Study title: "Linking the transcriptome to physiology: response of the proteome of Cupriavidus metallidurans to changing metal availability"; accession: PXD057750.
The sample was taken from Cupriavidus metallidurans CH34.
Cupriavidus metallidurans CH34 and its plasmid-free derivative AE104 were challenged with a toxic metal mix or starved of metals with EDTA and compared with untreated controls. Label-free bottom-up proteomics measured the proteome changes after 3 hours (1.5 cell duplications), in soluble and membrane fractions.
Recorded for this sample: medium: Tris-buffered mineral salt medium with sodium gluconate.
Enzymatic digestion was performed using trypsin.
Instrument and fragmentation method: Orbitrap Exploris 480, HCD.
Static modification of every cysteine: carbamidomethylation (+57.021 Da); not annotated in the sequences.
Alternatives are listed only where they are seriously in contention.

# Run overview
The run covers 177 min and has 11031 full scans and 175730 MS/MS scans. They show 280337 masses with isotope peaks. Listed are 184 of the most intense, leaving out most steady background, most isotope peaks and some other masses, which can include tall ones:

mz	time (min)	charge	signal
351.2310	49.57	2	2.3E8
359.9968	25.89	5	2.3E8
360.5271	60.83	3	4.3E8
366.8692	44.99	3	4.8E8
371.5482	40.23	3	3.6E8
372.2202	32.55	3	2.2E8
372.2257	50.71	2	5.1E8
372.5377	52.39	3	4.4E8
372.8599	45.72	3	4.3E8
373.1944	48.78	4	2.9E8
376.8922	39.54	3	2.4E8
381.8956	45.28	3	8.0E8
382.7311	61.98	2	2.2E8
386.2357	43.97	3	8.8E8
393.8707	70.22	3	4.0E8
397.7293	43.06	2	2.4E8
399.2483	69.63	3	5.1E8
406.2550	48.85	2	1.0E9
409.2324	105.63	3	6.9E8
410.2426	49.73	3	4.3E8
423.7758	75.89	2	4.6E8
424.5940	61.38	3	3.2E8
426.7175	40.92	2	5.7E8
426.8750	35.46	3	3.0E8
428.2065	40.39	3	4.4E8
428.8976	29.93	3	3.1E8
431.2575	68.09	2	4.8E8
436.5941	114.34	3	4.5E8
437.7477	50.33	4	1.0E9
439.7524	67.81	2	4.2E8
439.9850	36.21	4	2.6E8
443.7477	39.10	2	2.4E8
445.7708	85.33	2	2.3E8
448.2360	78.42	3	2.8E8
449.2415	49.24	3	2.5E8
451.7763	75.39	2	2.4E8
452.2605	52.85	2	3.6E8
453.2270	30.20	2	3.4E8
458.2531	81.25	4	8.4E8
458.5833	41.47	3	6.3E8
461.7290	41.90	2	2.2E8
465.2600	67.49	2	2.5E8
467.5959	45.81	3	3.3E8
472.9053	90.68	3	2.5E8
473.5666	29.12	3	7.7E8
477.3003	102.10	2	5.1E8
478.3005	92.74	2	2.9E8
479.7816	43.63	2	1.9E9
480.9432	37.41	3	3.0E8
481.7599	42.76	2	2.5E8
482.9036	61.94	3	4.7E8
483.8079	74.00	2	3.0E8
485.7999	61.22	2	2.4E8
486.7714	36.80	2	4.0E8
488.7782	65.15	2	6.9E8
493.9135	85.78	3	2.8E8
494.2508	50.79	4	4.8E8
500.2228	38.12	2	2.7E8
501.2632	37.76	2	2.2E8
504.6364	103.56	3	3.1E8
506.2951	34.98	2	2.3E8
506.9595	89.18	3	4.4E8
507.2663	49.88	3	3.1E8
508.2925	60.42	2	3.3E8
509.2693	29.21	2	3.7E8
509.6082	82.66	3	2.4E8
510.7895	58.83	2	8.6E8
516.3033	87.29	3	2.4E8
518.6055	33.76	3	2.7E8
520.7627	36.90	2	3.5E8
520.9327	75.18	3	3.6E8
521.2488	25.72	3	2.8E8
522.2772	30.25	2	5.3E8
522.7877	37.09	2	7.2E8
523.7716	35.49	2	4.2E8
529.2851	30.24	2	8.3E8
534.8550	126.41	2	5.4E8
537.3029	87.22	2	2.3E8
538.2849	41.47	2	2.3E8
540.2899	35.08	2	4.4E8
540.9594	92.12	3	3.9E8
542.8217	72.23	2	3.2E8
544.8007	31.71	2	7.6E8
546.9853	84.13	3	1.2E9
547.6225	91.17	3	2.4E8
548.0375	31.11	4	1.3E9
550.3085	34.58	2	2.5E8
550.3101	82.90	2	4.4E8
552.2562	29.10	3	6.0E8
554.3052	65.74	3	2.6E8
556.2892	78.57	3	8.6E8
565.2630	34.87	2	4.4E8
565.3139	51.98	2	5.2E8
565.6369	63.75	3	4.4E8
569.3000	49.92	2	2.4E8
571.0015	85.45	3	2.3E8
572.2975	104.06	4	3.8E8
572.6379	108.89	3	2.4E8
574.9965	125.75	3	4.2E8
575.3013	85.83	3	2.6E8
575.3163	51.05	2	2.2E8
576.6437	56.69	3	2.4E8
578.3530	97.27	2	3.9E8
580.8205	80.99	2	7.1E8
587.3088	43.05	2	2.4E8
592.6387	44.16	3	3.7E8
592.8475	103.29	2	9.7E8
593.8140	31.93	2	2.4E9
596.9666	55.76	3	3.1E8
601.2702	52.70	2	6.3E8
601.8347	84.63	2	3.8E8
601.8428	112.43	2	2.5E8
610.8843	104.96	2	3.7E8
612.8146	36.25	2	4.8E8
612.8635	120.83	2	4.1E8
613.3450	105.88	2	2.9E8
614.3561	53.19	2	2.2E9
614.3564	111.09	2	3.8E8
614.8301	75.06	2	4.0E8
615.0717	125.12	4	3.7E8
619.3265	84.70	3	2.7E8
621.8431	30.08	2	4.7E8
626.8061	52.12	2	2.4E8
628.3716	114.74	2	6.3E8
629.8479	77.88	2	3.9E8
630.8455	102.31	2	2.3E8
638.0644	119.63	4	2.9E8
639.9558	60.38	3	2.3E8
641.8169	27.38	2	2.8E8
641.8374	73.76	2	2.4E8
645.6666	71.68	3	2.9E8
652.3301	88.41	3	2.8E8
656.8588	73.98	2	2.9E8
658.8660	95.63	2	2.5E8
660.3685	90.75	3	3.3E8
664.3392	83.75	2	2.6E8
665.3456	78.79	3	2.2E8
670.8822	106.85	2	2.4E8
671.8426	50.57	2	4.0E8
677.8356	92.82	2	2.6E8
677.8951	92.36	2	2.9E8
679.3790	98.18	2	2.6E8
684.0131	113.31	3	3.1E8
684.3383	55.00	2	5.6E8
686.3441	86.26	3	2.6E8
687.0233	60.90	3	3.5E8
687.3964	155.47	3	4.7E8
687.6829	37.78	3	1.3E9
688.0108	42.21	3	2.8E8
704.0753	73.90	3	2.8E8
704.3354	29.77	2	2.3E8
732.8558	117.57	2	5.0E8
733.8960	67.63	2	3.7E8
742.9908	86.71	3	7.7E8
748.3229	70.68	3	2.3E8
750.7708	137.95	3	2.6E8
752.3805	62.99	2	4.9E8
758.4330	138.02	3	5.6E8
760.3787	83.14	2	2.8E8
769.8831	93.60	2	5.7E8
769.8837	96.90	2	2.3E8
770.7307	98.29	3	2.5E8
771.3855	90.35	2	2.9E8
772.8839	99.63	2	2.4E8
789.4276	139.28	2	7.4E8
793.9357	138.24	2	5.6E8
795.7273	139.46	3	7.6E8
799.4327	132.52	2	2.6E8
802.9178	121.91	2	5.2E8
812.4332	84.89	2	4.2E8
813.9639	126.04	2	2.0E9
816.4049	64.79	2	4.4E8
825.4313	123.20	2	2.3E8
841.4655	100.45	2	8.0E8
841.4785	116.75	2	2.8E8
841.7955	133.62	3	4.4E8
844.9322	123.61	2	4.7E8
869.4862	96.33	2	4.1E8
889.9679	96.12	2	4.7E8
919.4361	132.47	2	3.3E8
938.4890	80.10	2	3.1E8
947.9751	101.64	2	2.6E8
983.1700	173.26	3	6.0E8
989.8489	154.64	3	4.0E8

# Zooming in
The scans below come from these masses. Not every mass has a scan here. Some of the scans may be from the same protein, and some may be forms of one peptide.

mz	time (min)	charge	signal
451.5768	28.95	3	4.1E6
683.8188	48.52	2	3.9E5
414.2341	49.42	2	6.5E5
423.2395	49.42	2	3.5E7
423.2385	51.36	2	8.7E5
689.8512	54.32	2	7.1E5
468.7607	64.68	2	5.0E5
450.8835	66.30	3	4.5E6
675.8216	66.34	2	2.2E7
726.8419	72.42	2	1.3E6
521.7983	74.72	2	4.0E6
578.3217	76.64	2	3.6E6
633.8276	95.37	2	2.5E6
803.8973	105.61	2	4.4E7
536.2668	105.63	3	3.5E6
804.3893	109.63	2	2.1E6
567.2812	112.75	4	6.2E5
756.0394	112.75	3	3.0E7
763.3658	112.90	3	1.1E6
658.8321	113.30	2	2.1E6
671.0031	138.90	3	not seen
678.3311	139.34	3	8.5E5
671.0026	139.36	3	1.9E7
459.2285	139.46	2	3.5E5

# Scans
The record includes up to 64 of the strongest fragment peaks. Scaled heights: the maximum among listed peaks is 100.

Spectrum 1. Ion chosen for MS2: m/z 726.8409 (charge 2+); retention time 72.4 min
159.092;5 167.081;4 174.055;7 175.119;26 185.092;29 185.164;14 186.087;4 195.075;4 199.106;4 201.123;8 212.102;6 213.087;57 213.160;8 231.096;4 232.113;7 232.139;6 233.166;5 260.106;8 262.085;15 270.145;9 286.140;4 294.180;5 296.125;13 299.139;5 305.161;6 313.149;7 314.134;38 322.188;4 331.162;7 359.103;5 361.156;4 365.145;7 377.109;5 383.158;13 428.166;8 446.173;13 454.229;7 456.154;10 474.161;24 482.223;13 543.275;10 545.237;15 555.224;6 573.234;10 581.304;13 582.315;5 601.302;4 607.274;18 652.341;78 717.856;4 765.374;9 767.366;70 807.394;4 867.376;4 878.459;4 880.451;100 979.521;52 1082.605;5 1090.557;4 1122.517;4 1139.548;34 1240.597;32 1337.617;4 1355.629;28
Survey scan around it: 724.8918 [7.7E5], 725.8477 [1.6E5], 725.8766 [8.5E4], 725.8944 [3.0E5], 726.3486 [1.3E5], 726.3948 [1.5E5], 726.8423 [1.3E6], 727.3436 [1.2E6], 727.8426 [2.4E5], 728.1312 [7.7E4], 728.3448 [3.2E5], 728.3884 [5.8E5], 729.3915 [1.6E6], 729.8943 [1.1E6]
Ranked matches: {"PDTCVIDASTAFR": "very strong, 99%"}
From: N-acetyl-gamma-glutamyl-phosphate reductase (argC1, Q1LS42)
Identified fragments: 175.119 y1 | 322.188 y2 | 581.304 y5 | 652.341 y6 | 767.366 y7 | 880.451 y8 | 979.521 y9 | 1139.548 y10 | 1240.597 y11 | 1355.629 y12 | 213.087 b2 | 314.134 b3 | 474.161 b4 | 573.234 b5 | 305.161 y2-NH3 | 1122.517 y10-NH3 | 1337.617 y12-H2O | 195.075 b2-H2O | 296.125 b3-H2O | 456.154 b4-H2O | 555.224 b5-H2O | 185.092 a2 | 286.140 a3 | 446.173 a4 | 545.237 a5 | 185.164 int(VI-CO) | 213.160 int(VI) | 232.113 int(CV-CO) | 260.106 int(CV) | 262.085 int(TC) | 331.162 int(ASTA) | 359.103 int(DTC-H2O) | 361.156 int(TCV) | 377.109 int(DTC)

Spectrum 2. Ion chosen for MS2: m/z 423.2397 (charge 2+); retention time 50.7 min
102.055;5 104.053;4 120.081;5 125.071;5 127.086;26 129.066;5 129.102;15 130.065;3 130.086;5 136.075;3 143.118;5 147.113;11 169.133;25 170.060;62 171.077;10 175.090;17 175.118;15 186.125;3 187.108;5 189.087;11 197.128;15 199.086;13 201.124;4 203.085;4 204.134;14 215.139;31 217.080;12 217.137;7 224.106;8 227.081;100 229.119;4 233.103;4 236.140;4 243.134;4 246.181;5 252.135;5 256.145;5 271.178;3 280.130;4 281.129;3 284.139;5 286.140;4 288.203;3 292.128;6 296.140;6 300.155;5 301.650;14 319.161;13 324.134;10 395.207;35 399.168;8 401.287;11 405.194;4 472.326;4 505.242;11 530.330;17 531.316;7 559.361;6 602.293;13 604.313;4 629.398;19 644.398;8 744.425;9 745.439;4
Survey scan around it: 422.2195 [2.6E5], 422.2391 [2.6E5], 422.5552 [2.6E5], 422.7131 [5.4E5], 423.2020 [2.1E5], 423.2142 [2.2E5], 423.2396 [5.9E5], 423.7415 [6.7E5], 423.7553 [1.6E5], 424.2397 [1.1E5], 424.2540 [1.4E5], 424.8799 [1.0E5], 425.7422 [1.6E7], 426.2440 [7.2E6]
Ranked matches: {"TDVELLR": "strong, 90%"}
From: N-acetyl-gamma-glutamyl-phosphate reductase (argC1, Q1LS42)
Identified fragments: 175.118 y1 | 288.203 y2 | 401.287 y3 | 530.330 y4 | 629.398 y5 | 744.425 y6 | 217.080 b2 | 271.178 y2-NH3 | 189.087 a2 | 102.055 Imm-E

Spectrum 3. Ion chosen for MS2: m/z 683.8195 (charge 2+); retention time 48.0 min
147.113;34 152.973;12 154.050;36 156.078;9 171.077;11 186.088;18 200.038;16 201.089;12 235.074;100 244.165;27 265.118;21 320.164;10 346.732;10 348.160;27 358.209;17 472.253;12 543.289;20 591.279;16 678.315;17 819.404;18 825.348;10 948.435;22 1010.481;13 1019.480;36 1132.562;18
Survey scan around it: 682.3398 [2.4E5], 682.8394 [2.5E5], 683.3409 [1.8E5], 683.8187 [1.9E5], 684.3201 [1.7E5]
Ranked matches: {"SM[+15.9949]IAEFEAGGNPK": "very strong, 99%"}
From: N-acetyl-gamma-glutamyl-phosphate reductase (argC1, Q1LS42)
Identified fragments: 147.113 y1 | 244.165 y2 | 358.209 y3 | 472.253 y5 | 543.289 y6 | 819.404 y8 | 948.435 y9 | 1019.480 y10 | 1132.562 y11 | 235.074 b2 | 348.160 b3 | 171.077 b2-CH4SO | 320.164 a3 | 186.088 int(AGG) | 201.089 int(AE)

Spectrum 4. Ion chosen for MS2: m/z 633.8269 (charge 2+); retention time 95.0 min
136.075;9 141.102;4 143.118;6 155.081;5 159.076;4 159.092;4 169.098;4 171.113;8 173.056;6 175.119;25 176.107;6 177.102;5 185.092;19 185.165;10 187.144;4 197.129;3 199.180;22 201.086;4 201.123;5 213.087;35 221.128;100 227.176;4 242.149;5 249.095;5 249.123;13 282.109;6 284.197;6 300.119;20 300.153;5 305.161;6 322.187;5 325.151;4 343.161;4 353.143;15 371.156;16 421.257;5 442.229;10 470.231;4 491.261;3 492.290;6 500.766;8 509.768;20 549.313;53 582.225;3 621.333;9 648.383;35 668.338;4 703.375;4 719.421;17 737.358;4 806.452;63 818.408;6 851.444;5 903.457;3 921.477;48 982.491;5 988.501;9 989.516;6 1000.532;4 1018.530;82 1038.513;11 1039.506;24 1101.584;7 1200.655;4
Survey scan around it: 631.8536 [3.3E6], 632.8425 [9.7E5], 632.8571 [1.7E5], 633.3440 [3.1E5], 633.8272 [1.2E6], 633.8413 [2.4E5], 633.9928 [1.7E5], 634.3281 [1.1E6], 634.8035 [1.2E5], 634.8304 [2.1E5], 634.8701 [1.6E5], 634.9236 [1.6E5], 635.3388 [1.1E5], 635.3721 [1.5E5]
Ranked matches: {"TFPDSAVGAVFR": "very strong, 99%"}
From: 3-demethylubiquinone-9 3-methyltransferase (Rmet_3848, Q1LGL0)
Identified fragments: 175.119 y1 | 322.187 y2 | 421.257 y3 | 492.290 y4 | 549.313 y5 | 648.383 y6 | 719.421 y7 | 806.452 y8 | 921.477 y9 | 1018.530 y10 | 509.768 y10++ | 249.123 b2 | 305.161 y2-NH3 | 903.457 y9-H2O | 500.766 y10-H2O++ | 221.128 a2 | 143.118 int(AV-CO) | 159.076 int(SA) | 171.113 int(AV) | 185.092 int(PD-CO) | 213.087 int(PD) | 282.109 int(PDS-H2O) | 300.119 int(PDS) | 371.156 int(PDSA)

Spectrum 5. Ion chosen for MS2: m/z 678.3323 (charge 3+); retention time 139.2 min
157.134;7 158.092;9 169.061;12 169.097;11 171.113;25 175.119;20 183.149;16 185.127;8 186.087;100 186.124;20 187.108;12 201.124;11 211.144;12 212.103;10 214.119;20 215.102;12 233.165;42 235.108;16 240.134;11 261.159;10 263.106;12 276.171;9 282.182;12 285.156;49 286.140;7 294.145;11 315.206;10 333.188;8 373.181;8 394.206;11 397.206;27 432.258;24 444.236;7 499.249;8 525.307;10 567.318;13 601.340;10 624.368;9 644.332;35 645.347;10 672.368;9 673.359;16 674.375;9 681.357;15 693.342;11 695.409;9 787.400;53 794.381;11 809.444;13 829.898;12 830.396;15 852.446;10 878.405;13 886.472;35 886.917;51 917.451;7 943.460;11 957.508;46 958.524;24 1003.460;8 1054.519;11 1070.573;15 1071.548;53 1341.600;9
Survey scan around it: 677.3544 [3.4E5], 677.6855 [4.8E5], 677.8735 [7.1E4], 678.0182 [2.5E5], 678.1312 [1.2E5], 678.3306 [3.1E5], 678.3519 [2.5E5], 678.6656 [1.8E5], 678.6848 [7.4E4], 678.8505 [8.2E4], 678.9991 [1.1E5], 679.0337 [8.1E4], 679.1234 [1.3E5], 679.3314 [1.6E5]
Ranked matches: {"FLNASDVSFLCLPDVASR and a sodium ion in place of a proton (+21.982 Da), position not fixed by the fragments": "strong, 90%"}
From: N-acetyl-gamma-glutamyl-phosphate reductase (argC1, Q1LS42)
Identified fragments: 175.119 y1 | 333.188 y3 | 432.258 y4 | 644.332 y6 | 917.451 y8 | 794.381 y14++ | 829.898 y15++ | 886.917 y16++ | 943.460 y17++ | 261.159 b2 | 1003.460 b9 | 158.092 y1-NH3 | 673.359 y12-H2O++ | 878.405 y16-NH3++ | 233.165 a2 | 286.140 int(DVA) | 830.396 y15++ isotope

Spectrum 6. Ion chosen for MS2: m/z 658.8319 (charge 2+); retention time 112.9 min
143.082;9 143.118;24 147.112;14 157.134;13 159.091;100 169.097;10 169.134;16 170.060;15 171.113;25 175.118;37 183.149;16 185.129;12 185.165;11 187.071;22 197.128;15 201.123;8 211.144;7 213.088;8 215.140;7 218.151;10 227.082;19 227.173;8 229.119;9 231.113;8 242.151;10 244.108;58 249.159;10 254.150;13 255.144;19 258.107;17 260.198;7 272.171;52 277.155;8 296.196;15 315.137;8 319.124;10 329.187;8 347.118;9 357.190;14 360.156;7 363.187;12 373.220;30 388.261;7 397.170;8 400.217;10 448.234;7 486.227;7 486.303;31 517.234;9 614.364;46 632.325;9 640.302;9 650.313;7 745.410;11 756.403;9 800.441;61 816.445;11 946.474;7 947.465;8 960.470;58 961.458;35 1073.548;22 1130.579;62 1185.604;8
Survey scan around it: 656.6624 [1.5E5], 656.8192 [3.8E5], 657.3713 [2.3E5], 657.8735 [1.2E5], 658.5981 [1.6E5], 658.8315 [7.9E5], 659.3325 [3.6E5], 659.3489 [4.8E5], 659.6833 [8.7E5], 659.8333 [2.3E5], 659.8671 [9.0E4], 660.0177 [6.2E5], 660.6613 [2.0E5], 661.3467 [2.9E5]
Ranked matches: {"WGLCWQITPR": "very strong, 99%"}
From: 3-demethylubiquinone-9 3-methyltransferase (Rmet_3848, Q1LGL0)
Identified fragments: 175.118 y1 | 272.171 y2 | 373.220 y3 | 486.303 y4 | 614.364 y5 | 800.441 y6 | 960.470 y7 | 1073.548 y8 | 1130.579 y9 | 244.108 b2 | 357.190 b3 | 255.144 y2-NH3 | 650.313 prec-NH3++ | 143.118 int(GL-CO) | 171.113 int(GL) | 197.128 int(IT-H2O) | 215.140 int(IT) | 242.151 int(QI) | 319.124 int(CW-CO) | 347.118 int(CW) | 159.091 Imm-W

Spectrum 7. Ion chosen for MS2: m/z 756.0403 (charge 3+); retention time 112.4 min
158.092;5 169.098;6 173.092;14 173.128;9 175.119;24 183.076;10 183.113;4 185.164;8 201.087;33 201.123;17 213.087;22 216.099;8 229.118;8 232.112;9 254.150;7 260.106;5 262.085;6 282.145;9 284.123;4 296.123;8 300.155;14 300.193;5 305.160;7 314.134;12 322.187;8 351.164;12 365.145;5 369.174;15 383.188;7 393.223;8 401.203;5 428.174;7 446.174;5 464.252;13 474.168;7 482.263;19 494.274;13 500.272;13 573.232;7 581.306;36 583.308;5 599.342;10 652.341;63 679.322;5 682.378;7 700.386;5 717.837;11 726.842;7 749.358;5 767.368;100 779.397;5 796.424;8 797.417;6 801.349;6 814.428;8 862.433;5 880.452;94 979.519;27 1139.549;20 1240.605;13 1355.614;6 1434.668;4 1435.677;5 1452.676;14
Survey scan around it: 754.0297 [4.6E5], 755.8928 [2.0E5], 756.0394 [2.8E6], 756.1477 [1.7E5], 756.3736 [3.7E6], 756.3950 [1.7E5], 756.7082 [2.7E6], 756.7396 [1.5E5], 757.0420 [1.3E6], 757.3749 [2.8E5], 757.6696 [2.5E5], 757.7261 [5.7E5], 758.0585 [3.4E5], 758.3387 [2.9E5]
Against scan 1, the neutral mass is about 813.43 Da heavier. The peaks in common include scan 1's y5, y6, y7, y8, y9, y10, y11 and y12.
Ranked matches: {"EAVSLVTNPDTCVIDASTAFR": "very strong, 99%"}
From: N-acetyl-gamma-glutamyl-phosphate reductase (argC1, Q1LS42)
Identified fragments: 175.119 y1 | 322.187 y2 | 393.223 y3 | 494.274 y4 | 581.306 y5 | 652.341 y6 | 767.368 y7 | 880.452 y8 | 979.519 y9 | 1139.549 y10 | 1240.605 y11 | 1355.614 y12 | 1452.676 y13 | 726.842 y13++ | 201.087 b2 | 300.155 b3 | 500.272 b5 | 599.342 b6 | 700.386 b7 | 814.428 b8 | 158.092 y1-NH3 | 305.160 y2-NH3 | 749.358 y7-H2O | 862.433 y8-H2O | 1434.668 y13-H2O | 717.837 y13-H2O++ | 183.076 b2-H2O | 282.145 b3-H2O | 369.174 b4-H2O | 482.263 b5-H2O | 682.378 b7-H2O | 796.424 b8-H2O | 173.092 a2 | 173.128 int(SL-CO) | 183.113 int(SL-H2O) | 201.123 int(SL) | 213.087 int(PD) | 216.099 int(TN) | 229.118 int(ID) | 232.112 int(CV-CO) | 260.106 int(CV) | 262.085 int(TC) | 296.123 int(PDT-H2O) | 300.193 int(VSL) | 314.134 int(PDT) | 428.174 int(TNPD) | 474.168 int(PDTC) | 573.232 int(PDTCV) | 1435.677 y13-H2O isotope

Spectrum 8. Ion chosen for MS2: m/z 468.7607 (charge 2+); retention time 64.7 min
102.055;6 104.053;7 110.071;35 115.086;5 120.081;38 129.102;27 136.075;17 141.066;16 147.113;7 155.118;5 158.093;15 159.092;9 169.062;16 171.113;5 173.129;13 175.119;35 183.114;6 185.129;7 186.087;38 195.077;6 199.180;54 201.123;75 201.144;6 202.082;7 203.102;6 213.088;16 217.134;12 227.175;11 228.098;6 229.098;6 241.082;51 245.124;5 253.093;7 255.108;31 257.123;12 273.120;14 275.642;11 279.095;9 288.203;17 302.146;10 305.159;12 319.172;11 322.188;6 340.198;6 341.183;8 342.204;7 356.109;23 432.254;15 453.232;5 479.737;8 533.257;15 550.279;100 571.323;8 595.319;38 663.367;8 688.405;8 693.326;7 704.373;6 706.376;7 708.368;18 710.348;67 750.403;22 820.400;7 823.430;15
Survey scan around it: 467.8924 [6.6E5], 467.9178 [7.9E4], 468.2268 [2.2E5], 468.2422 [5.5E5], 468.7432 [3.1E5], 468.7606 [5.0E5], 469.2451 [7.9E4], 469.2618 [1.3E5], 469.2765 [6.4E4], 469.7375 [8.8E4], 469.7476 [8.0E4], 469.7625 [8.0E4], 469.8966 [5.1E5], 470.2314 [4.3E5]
Ranked matches: {"LLDYLSGR": "very strong, 99%"}
From: N-acetyl-gamma-glutamyl-phosphate reductase (argC1, Q1LS42)
Identified fragments: 175.119 y1 | 319.172 y3 | 432.254 y4 | 595.319 y5 | 710.348 y6 | 823.430 y7 | 227.175 b2 | 342.204 b3 | 158.093 y1-NH3 | 302.146 y3-NH3 | 693.326 y6-NH3 | 199.180 a2 | 136.075 Imm-Y

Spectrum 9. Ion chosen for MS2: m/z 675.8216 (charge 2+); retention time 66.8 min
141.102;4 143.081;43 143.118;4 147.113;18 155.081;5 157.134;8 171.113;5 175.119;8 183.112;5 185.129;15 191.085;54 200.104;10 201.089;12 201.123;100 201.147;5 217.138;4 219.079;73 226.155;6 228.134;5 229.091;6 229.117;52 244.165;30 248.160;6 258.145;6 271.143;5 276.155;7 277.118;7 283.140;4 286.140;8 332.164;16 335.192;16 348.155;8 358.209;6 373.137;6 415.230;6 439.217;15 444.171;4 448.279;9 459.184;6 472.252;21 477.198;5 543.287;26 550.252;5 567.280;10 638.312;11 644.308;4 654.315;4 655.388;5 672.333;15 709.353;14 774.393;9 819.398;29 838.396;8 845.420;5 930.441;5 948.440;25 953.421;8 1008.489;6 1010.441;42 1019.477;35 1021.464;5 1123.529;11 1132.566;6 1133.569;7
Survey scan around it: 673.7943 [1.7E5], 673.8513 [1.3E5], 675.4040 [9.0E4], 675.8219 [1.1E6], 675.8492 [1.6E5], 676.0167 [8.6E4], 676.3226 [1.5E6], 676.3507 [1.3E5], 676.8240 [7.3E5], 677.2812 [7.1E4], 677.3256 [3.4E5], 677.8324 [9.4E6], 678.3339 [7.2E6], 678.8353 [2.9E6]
Compared with scan 3, the neutral mass is about 16.00 Da lighter. Shared peaks include scan 3's y2, y3, y5, y6, y8, y9, y10 and y11. Shifted by that mass: scan 3's b2 to 219.079, b3 to 332.164.
Ranked matches: {"SMIAEFEAGGNPK": "very strong, 99%"}
From: N-acetyl-gamma-glutamyl-phosphate reductase (argC1, Q1LS42)
Identified fragments: 147.113 y1 | 244.165 y2 | 358.209 y3 | 415.230 y4 | 472.252 y5 | 543.287 y6 | 672.333 y7 | 819.398 y8 | 948.440 y9 | 1019.477 y10 | 1132.566 y11 | 219.079 b2 | 332.164 b3 | 226.155 y2-H2O | 654.315 y7-H2O | 930.441 y9-H2O | 191.085 a2 | 229.091 int(GGN) | 348.155 int(AEF) | 477.198 int(AEFE) | 1133.569 y11 isotope

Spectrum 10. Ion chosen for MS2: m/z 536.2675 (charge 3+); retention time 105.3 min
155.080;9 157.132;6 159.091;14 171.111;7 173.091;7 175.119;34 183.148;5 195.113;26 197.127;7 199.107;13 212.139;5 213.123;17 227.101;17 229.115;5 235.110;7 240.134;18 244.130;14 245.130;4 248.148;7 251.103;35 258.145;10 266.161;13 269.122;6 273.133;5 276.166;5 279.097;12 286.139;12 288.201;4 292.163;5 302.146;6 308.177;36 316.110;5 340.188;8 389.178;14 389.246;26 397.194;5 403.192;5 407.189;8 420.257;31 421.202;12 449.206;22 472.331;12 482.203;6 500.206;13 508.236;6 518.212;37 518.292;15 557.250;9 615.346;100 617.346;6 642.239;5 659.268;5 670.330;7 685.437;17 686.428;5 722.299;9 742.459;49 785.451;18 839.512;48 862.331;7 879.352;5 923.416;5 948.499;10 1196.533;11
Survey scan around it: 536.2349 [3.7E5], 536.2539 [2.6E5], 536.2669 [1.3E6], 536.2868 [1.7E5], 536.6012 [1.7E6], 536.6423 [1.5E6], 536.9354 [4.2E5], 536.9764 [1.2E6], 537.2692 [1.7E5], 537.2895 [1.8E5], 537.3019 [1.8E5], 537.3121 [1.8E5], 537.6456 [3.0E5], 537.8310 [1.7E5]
Ranked matches: {"TADNWAYGLPELTR": "very strong, 99%"}
From: N-acetyl-gamma-glutamyl-phosphate reductase (argC1, Q1LS42)
Identified fragments: 175.119 y1 | 276.166 y2 | 389.246 y3 | 518.292 y4 | 615.346 y5 | 308.177 y5++ | 785.451 y7 | 948.499 y8 | 173.091 b2 | 659.268 b6 | 879.352 b8 | 155.080 b2-H2O | 862.331 b8-NH3 | 340.188 int(LPE) | 159.091 Imm-W

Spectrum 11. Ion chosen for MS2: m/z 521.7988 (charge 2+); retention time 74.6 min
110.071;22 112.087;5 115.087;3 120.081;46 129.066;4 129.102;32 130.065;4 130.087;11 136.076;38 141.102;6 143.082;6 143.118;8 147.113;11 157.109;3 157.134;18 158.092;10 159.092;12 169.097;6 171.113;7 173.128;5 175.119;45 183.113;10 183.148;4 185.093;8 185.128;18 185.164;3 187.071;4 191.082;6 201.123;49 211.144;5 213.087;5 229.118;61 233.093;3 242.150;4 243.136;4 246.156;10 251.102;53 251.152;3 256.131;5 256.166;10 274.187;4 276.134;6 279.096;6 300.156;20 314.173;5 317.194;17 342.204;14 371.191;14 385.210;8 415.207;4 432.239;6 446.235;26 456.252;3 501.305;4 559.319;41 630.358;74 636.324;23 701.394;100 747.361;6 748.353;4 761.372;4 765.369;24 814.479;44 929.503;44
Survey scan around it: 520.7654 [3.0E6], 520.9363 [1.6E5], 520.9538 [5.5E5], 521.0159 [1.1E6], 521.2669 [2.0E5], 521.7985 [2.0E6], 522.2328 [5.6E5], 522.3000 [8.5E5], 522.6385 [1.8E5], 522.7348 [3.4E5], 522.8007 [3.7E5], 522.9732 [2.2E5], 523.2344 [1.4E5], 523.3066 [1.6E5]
Ranked matches: {"IDIAAIEAAR": "very strong, 99%"}
From: 3-demethylubiquinone-9 3-methyltransferase (Rmet_3848, Q1LGL0)
Identified fragments: 175.119 y1 | 246.156 y2 | 317.194 y3 | 446.235 y4 | 559.319 y5 | 630.358 y6 | 701.394 y7 | 814.479 y8 | 929.503 y9 | 229.118 b2 | 342.204 b3 | 157.109 y1-H2O | 158.092 y1-NH3 | 456.252 y9-H2O++ | 201.123 a2 | 115.087 int(AA-CO) | 143.082 int(AA) | 157.134 int(IA-CO) | 185.128 int(IA) | 256.166 int(IAA) | 300.156 int(DIA) | 314.173 int(AIE) | 371.191 int(DIAA) | 385.210 int(AAIE) | 112.087 Imm-R-NH3

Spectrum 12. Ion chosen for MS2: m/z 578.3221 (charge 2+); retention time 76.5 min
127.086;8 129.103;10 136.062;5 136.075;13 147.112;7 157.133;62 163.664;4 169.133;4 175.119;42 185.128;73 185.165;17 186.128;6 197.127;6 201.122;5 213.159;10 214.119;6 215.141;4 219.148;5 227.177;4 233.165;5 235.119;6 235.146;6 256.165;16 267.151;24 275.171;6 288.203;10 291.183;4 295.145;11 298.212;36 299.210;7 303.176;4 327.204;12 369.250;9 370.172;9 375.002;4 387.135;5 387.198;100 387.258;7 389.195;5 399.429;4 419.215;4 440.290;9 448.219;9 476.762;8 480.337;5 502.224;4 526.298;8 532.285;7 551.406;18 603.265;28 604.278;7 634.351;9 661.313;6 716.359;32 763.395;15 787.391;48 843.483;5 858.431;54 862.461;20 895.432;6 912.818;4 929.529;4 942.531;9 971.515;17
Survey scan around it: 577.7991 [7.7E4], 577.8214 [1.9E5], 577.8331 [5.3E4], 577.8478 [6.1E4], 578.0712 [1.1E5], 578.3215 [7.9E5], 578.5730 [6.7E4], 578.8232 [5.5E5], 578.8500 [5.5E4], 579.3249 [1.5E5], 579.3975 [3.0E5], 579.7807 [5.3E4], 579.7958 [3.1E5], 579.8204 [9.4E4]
Ranked matches: {"ALLAAITDPDR": "very strong, 99%"}
From: 3-demethylubiquinone-9 3-methyltransferase (Rmet_3848, Q1LGL0)
Identified fragments: 175.119 y1 | 387.198 y3 | 502.224 y4 | 716.359 y6 | 787.391 y7 | 858.431 y8 | 971.515 y9 | 185.128 b2 | 298.212 b3 | 369.250 b4 | 440.290 b5 | 370.172 y3-NH3 | 157.133 a2 | 227.177 int(LL) | 256.165 int(LAA)

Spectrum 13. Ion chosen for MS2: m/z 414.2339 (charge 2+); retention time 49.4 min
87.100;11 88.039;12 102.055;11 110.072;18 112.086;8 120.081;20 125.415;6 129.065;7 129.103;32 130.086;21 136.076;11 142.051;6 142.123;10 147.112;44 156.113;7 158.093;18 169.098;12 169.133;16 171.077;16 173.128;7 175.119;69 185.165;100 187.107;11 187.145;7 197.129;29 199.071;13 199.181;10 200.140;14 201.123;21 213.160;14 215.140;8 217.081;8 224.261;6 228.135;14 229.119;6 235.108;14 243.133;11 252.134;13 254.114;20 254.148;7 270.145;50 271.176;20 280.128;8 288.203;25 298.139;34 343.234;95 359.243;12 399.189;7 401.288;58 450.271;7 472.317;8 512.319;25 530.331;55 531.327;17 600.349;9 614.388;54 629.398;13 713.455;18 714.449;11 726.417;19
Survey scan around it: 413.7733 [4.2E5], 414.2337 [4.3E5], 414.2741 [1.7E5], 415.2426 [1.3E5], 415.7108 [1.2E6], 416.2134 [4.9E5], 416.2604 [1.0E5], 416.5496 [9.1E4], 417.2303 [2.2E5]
Compared with scan 2, this peptide measures about 18.01 Da lighter. The peaks in common include that scan's y1, y2, y3, y4 and y5. Moved by the same mass: that scan's b2 to 199.071, y6 to 726.417.
Ranked matches: {"TD[-18.0106]VELLR": "strong, 85%"}
From: N-acetyl-gamma-glutamyl-phosphate reductase (argC1, Q1LS42)
Identified fragments: 175.119 y1 | 288.203 y2 | 401.288 y3 | 530.331 y4 | 629.398 y5 | 726.417 y6 | 199.071 b2 | 298.139 b3 | 158.093 y1-NH3 | 271.176 y2-NH3 | 512.319 y4-H2O | 280.128 b3-H2O | 171.077 a2 | 270.145 a3 | 102.055 Imm-E | 112.086 Imm-R-NH3

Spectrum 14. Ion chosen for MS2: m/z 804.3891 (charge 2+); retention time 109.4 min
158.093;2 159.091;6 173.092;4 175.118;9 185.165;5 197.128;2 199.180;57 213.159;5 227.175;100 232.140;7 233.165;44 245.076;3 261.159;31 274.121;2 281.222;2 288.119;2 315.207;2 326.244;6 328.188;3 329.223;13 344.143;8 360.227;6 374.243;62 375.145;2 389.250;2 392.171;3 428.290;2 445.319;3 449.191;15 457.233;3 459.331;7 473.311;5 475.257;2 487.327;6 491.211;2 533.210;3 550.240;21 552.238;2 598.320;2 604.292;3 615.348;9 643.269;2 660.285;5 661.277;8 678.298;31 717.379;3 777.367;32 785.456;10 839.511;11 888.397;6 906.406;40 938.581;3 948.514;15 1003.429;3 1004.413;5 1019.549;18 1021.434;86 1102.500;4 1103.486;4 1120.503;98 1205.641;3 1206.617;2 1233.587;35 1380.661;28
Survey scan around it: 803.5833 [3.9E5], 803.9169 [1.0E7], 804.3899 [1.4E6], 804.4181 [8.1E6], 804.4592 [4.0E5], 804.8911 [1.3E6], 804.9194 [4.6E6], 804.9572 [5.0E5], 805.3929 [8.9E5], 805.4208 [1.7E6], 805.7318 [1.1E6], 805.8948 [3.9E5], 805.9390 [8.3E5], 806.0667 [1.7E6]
Against scan 10, this peptide measures about 0.98 Da heavier. Shared peaks include scan 10's b2, y1, y3, y5, y7 and y8.
Ranked matches: {"TADN[+0.9840]WAYGLPELTR": "strong, 85%"}
From: N-acetyl-gamma-glutamyl-phosphate reductase (argC1, Q1LS42)
Identified fragments: 175.118 y1 | 389.250 y3 | 615.348 y5 | 785.456 y7 | 948.514 y8 | 1019.549 y9 | 1205.641 y10 | 173.092 b2 | 288.119 b3 | 158.093 y1-NH3 | 598.320 y5-NH3 | 159.091 Imm-W

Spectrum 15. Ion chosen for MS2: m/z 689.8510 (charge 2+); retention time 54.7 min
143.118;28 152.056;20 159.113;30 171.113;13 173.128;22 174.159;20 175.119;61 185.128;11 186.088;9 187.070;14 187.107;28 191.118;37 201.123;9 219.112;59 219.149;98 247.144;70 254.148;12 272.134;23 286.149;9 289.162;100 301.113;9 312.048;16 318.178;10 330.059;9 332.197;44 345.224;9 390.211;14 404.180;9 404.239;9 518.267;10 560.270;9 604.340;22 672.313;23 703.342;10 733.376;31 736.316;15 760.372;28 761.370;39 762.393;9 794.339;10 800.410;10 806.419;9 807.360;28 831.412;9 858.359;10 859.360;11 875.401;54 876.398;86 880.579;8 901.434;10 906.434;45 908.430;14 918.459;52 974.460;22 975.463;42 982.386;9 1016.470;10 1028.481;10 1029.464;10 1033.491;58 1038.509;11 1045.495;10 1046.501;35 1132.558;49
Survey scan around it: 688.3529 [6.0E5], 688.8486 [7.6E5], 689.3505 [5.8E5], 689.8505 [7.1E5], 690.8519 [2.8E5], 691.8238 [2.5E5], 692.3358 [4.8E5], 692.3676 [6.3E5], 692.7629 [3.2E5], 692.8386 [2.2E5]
Ranked matches: {"VFVDGQEGTTGLR": "very strong, 99%"}
From: N-acetyl-gamma-glutamyl-phosphate reductase (argC1, Q1LS42)
Identified fragments: 175.119 y1 | 345.224 y3 | 604.340 y6 | 733.376 y7 | 918.459 y9 | 1033.491 y10 | 1132.558 y11 | 247.144 b2 | 901.434 y9-NH3 | 1016.470 b10-H2O | 219.149 a2 | 301.113 int(DGQ)
Probably co-isolated: AFLAVNGGQGAGSAR [z=2] - 219.112 b2 | 332.197 b3 | 390.211 y4 | 518.267 y6 | 703.342 y8 | 760.372 y9

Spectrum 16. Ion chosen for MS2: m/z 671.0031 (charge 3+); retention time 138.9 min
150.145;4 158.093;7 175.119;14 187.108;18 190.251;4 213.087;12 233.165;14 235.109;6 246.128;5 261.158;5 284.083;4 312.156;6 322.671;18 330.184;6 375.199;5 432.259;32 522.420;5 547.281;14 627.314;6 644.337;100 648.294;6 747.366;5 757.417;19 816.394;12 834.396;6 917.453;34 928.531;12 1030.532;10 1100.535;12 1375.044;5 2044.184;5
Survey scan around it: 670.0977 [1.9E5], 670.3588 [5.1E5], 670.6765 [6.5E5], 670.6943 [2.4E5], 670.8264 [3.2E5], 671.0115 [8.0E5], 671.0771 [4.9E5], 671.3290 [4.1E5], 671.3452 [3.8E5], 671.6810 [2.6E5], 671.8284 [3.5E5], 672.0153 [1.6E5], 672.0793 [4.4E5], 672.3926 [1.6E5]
Relative to scan 5, this peptide measures about 21.99 Da lighter. The peaks in common include scan 5's b2, y1, y4, y6 and y8.
Ranked matches: {"FLNASDVSFLCLPDVASR": "very strong, 99%"}
From: N-acetyl-gamma-glutamyl-phosphate reductase (argC1, Q1LS42)
Identified fragments: 175.119 y1 | 432.259 y4 | 547.281 y5 | 644.337 y6 | 322.671 y6++ | 757.417 y7 | 917.453 y8 | 1030.532 y9 | 261.158 b2 | 375.199 b3 | 648.294 b6 | 747.366 b7 | 834.396 b8 | 158.093 y1-NH3 | 627.314 y6-NH3 | 816.394 b8-H2O | 233.165 a2 | 187.108 int(VS) | 213.087 int(PD) | 235.109 int(SF) | 312.156 int(PDV)

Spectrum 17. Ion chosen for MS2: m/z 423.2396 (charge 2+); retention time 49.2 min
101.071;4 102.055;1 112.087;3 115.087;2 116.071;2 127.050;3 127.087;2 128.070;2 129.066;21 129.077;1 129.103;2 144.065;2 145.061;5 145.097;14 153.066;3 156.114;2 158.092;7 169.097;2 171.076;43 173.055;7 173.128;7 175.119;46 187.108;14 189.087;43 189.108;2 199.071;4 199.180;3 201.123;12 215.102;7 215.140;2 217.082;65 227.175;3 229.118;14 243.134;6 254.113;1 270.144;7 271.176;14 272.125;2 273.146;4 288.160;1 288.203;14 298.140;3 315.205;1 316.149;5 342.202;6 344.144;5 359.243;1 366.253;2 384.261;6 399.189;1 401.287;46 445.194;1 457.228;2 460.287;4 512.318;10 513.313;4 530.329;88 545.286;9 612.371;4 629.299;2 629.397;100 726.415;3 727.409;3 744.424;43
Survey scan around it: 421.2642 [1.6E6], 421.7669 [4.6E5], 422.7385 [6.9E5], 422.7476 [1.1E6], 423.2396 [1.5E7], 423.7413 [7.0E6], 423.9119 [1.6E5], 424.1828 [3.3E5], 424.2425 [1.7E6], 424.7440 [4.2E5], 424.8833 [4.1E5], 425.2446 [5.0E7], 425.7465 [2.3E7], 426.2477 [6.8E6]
The same precursor as scan 2, but 2 min earlier. Recurring here: scan 2's b2, y1, y2, y3, y4, y5 and y6.
Ranked matches: {"TDVELLR": "very strong, 99%"}
From: N-acetyl-gamma-glutamyl-phosphate reductase (argC1, Q1LS42)
Identified fragments: 175.119 y1 | 288.203 y2 | 401.287 y3 | 530.329 y4 | 629.397 y5 | 315.205 y5++ | 744.424 y6 | 217.082 b2 | 316.149 b3 | 445.194 b4 | 158.092 y1-NH3 | 271.176 y2-NH3 | 384.261 y3-NH3 | 512.318 y4-H2O | 612.371 y5-NH3 | 726.415 y6-H2O | 199.071 b2-H2O | 298.140 b3-H2O | 189.087 a2 | 187.108 int(DV-CO) | 199.180 int(LL-CO) | 201.123 int(VE-CO) | 215.102 int(DV) | 215.140 int(EL-CO) | 227.175 int(LL) | 229.118 int(VE) | 243.134 int(EL) | 342.202 int(VEL) | 344.144 int(DVE) | 457.228 int(DVEL) | 102.055 Imm-E | 112.087 Imm-R-NH3

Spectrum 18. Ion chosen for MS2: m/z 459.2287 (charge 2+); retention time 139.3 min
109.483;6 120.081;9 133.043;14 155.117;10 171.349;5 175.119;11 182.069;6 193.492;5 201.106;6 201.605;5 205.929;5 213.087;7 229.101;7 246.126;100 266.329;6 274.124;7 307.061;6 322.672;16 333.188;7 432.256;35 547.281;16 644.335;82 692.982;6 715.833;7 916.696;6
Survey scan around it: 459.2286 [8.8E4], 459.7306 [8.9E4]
Relative to scan 16, this peptide measures about 1093.54 Da lighter. Recurring here: scan 16's y1, y4, y5, y6 and y6++.
Ranked matches: {"CLPDVASR": "very strong, 99%"}
From: N-acetyl-gamma-glutamyl-phosphate reductase (argC1, Q1LS42)
Identified fragments: 175.119 y1 | 333.188 y3 | 432.256 y4 | 547.281 y5 | 644.335 y6 | 322.672 y6++ | 274.124 b2 | 133.043 a1 | 246.126 a2 | 213.087 int(PD)

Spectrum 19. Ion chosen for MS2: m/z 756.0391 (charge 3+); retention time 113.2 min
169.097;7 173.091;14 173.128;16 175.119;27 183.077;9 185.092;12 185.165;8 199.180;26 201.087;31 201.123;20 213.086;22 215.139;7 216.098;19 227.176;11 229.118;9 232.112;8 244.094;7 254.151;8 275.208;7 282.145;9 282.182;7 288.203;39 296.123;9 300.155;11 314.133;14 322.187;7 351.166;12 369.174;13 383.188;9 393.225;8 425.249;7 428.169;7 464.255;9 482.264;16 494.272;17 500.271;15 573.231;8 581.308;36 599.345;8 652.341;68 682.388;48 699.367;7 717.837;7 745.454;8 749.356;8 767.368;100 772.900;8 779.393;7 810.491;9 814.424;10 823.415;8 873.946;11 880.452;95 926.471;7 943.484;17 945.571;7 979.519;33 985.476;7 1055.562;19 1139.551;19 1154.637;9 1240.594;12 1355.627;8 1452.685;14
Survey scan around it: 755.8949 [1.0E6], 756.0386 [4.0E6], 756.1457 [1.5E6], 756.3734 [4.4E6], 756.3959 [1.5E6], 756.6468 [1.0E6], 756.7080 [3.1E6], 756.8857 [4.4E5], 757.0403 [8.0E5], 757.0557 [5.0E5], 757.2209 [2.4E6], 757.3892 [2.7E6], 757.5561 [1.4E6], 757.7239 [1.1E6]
The same precursor as scan 7. Recurring here: scan 7's y6, y7, y8, y9, y10, y11, y12 and y13.
Ranked matches: {"EAVSLVTNPDTCVIDASTAFR": "very strong, 99%"}
From: N-acetyl-gamma-glutamyl-phosphate reductase (argC1, Q1LS42)
Identified fragments: 175.119 y1 | 322.187 y2 | 393.225 y3 | 494.272 y4 | 581.308 y5 | 652.341 y6 | 767.368 y7 | 880.452 y8 | 979.519 y9 | 1139.551 y10 | 1240.594 y11 | 1355.627 y12 | 1452.685 y13 | 201.087 b2 | 300.155 b3 | 500.271 b5 | 599.345 b6 | 814.424 b8 | 749.356 y7-H2O | 717.837 y13-H2O++ | 183.077 b2-H2O | 282.145 b3-H2O | 369.174 b4-H2O | 482.264 b5-H2O | 173.091 a2 | 173.128 int(SL-CO) | 185.092 int(PD-CO) | 201.123 int(SL) | 213.086 int(PD) | 216.098 int(TN) | 229.118 int(ID) | 296.123 int(PDT-H2O) | 314.133 int(PDT) | 573.231 int(PDTCV)

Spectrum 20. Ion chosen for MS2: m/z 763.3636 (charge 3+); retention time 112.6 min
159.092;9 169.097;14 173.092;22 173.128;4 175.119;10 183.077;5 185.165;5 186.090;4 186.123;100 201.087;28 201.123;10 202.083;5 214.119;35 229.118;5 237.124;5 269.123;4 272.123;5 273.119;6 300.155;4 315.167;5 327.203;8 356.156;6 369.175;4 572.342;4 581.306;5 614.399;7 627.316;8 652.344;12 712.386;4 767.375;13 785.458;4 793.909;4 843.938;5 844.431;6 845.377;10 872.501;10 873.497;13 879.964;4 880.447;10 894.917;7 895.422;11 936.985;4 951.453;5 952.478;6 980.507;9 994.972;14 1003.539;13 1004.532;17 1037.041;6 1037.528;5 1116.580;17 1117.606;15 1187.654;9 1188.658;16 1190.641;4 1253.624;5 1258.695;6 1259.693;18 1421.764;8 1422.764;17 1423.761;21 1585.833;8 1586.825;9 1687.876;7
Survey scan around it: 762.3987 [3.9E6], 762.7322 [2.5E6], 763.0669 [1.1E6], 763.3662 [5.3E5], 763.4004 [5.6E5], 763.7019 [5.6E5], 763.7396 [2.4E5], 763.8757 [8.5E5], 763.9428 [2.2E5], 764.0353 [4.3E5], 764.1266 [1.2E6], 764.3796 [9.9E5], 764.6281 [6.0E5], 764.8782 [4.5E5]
Relative to scan 7, this peptide measures about 21.97 Da heavier. The peaks in common include scan 7's b2, b3, y1, y5, y6, y7 and y8.
Ranked matches: {"EAVSLVTNPDTCVIDASTAFR plus a sodium ion in place of a proton (+21.982 Da), site not determined": "strong, 90%"}
From: N-acetyl-gamma-glutamyl-phosphate reductase (argC1, Q1LS42)
Identified fragments: 175.119 y1 | 581.306 y5 | 652.344 y6 | 767.375 y7 | 880.447 y8 | 845.377 y15++ | 894.917 y16++ | 951.453 y17++ | 994.972 y18++ | 201.087 b2 | 300.155 b3 | 183.077 b2-H2O | 369.175 b4-H2O | 173.092 a2 | 315.167 int(VTN) | 895.422 y16++ isotope

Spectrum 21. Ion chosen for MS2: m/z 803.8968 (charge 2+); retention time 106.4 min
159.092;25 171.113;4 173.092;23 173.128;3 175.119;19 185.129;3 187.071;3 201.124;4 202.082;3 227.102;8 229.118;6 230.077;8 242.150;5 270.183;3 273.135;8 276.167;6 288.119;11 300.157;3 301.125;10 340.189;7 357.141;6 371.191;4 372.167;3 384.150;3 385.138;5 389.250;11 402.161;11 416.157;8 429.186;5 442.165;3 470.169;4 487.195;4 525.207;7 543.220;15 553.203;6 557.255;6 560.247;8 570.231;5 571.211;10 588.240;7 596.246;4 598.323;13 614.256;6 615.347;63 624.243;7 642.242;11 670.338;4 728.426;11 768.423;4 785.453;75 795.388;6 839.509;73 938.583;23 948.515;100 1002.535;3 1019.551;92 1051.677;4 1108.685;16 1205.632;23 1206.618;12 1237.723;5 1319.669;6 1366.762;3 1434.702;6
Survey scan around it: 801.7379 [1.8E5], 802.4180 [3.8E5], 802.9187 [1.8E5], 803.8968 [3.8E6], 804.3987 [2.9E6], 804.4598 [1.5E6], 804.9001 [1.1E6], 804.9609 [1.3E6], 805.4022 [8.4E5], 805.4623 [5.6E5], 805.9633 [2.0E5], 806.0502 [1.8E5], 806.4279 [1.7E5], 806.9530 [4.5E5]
Same neutral mass as scan 10, in a different charge state. The peaks in common include scan 10's b2, y1, y2, y3, y5, y7 and y8.
Ranked matches: {"TADNWAYGLPELTR": "very strong, 99%"}
From: N-acetyl-gamma-glutamyl-phosphate reductase (argC1, Q1LS42)
Identified fragments: 175.119 y1 | 276.167 y2 | 389.250 y3 | 615.347 y5 | 728.426 y6 | 785.453 y7 | 948.515 y8 | 1019.551 y9 | 1205.632 y10 | 1319.669 y11 | 1434.702 y12 | 173.092 b2 | 288.119 b3 | 402.161 b4 | 588.240 b5 | 598.323 y5-NH3 | 768.423 y7-NH3 | 384.150 b4-H2O | 385.138 b4-NH3 | 570.231 b5-H2O | 571.211 b5-NH3 | 560.247 a5 | 795.388 prec-NH3++ | 171.113 int(GL) | 187.071 int(AD) | 202.082 int(DN-CO) | 227.102 int(PE) | 230.077 int(DN) | 340.189 int(LPE) | 372.167 int(NWA) | 416.157 int(DNW) | 487.195 int(ADNW) | 159.092 Imm-W

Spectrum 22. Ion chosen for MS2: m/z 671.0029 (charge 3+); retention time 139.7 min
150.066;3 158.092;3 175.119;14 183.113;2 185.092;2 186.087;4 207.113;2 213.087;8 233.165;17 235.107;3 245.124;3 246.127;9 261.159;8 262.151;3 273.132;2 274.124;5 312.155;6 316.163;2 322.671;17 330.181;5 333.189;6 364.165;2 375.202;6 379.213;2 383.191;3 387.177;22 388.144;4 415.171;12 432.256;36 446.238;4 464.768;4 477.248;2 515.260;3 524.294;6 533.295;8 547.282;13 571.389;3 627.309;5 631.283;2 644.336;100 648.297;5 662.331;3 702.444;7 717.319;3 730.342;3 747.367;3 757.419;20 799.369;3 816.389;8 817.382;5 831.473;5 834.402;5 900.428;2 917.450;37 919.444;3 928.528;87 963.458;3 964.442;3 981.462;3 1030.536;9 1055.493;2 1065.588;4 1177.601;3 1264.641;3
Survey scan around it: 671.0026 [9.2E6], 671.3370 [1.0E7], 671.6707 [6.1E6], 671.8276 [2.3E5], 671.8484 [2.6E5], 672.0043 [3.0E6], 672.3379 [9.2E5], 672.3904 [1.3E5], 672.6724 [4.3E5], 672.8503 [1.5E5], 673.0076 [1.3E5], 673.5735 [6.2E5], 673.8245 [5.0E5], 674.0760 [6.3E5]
Same precursor as scan 16. Recurring here: that scan's y1, y4, y5, y6, y6++, y7, y8 and y9.
Ranked matches: {"FLNASDVSFLCLPDVASR": "very strong, 99%"}
From: N-acetyl-gamma-glutamyl-phosphate reductase (argC1, Q1LS42)
Identified fragments: 175.119 y1 | 262.151 y2 | 333.189 y3 | 432.256 y4 | 547.282 y5 | 644.336 y6 | 322.671 y6++ | 757.419 y7 | 379.213 y7++ | 917.450 y8 | 1030.536 y9 | 1177.601 y10 | 1264.641 y11 | 261.159 b2 | 375.202 b3 | 446.238 b4 | 648.297 b6 | 747.367 b7 | 834.402 b8 | 981.462 b9 | 158.092 y1-NH3 | 245.124 y2-NH3 | 316.163 y3-NH3 | 627.309 y6-NH3 | 900.428 y8-NH3 | 515.260 b5-H2O | 730.342 b7-NH3 | 816.389 b8-H2O | 963.458 b9-H2O | 964.442 b9-NH3 | 233.165 a2 | 185.092 int(PD-CO) | 186.087 int(NA) | 207.113 int(SF-CO) | 213.087 int(PD) | 235.107 int(SF) | 246.127 int(LC-CO) | 274.124 int(LC) | 312.155 int(PDV) | 383.191 int(PDVA) | 388.144 int(NASD)

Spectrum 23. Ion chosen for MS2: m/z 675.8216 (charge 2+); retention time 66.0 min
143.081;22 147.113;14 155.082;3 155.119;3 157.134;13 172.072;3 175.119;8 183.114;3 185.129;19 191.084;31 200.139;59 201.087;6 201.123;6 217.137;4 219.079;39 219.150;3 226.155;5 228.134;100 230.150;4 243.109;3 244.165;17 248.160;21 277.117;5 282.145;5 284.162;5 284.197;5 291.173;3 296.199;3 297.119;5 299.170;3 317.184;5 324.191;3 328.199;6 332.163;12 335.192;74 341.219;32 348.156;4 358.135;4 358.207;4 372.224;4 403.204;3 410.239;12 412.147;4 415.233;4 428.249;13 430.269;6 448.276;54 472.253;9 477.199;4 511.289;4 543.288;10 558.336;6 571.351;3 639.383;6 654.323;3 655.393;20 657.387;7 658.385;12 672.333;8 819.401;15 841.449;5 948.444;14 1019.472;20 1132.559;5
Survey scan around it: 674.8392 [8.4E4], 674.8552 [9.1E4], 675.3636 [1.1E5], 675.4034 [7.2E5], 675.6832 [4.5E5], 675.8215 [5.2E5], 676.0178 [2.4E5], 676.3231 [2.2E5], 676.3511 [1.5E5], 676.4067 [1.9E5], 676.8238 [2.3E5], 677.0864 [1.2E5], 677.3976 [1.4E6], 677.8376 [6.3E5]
The same precursor as scan 9. Recurring here: scan 9's y4, y5, y6, y7, y8, y9, y10 and y11.
Ranked matches: {"SMIAEFEAGGNPK": "very strong, 99%"}
From: N-acetyl-gamma-glutamyl-phosphate reductase (argC1, Q1LS42)
Identified fragments: 147.113 y1 | 244.165 y2 | 358.207 y3 | 415.233 y4 | 472.253 y5 | 543.288 y6 | 672.333 y7 | 819.401 y8 | 948.444 y9 | 1019.472 y10 | 1132.559 y11 | 219.079 b2 | 332.163 b3 | 403.204 b4 | 226.155 y2-H2O | 654.323 y7-H2O | 191.084 a2 | 348.156 int(AEF) | 477.199 int(AEFE)

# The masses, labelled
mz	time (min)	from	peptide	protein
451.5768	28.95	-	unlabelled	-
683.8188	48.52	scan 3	SM[+15.9949]IAEFEAGGNPK	argC1
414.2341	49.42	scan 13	TD[-18.0106]VELLR	argC1
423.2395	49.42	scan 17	TDVELLR	argC1
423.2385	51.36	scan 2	TDVELLR	argC1
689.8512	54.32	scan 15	VFVDGQEGTTGLR	argC1
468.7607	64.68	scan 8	LLDYLSGR	argC1
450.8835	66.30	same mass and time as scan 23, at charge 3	SMIAEFEAGGNPK	argC1
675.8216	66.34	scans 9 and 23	SMIAEFEAGGNPK	argC1
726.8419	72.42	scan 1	PDTCVIDASTAFR	argC1
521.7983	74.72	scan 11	IDIAAIEAAR	3-demethylubiquinone-9 3-methyltransferase (Q1LGL0)
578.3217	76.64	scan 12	ALLAAITDPDR	3-demethylubiquinone-9 3-methyltransferase (Q1LGL0)
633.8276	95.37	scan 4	TFPDSAVGAVFR	3-demethylubiquinone-9 3-methyltransferase (Q1LGL0)
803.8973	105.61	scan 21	TADNWAYGLPELTR	argC1
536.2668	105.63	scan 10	TADNWAYGLPELTR	argC1
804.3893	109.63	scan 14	TADN[+0.9840]WAYGLPELTR	argC1
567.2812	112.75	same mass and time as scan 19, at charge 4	EAVSLVTNPDTCVIDASTAFR	argC1
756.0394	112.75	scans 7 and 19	EAVSLVTNPDTCVIDASTAFR	argC1
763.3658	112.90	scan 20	EAVSLVTNPDTCVIDASTAFR and a sodium ion in place of a proton (+21.982 Da), position not fixed by the fragments	argC1
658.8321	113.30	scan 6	WGLCWQITPR	3-demethylubiquinone-9 3-methyltransferase (Q1LGL0)
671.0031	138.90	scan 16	FLNASDVSFLCLPDVASR	argC1
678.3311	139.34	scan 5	FLNASDVSFLCLPDVASR plus a sodium ion in place of a proton (+21.982 Da), site not determined	argC1
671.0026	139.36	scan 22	FLNASDVSFLCLPDVASR	argC1
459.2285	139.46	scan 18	CLPDVASR	argC1

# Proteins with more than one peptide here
- Scans 1, 2, 3, 5, 7, 8, 9, 10, 13, 14, 15, 16, 17, 18, 19, 20, 21, 22 and 23: 9 peptides of N-acetyl-gamma-glutamyl-phosphate reductase (argC1, Q1LS42). These scans cover residues 25-52, 67-119 and 174-186 of its 335 residues.
- Scans 4, 6, 11 and 12: 4 peptides of 3-demethylubiquinone-9 3-methyltransferase (Rmet_3848, Q1LGL0). These scans cover residues 25-36, 112-132 and 148-157 of its 161 residues.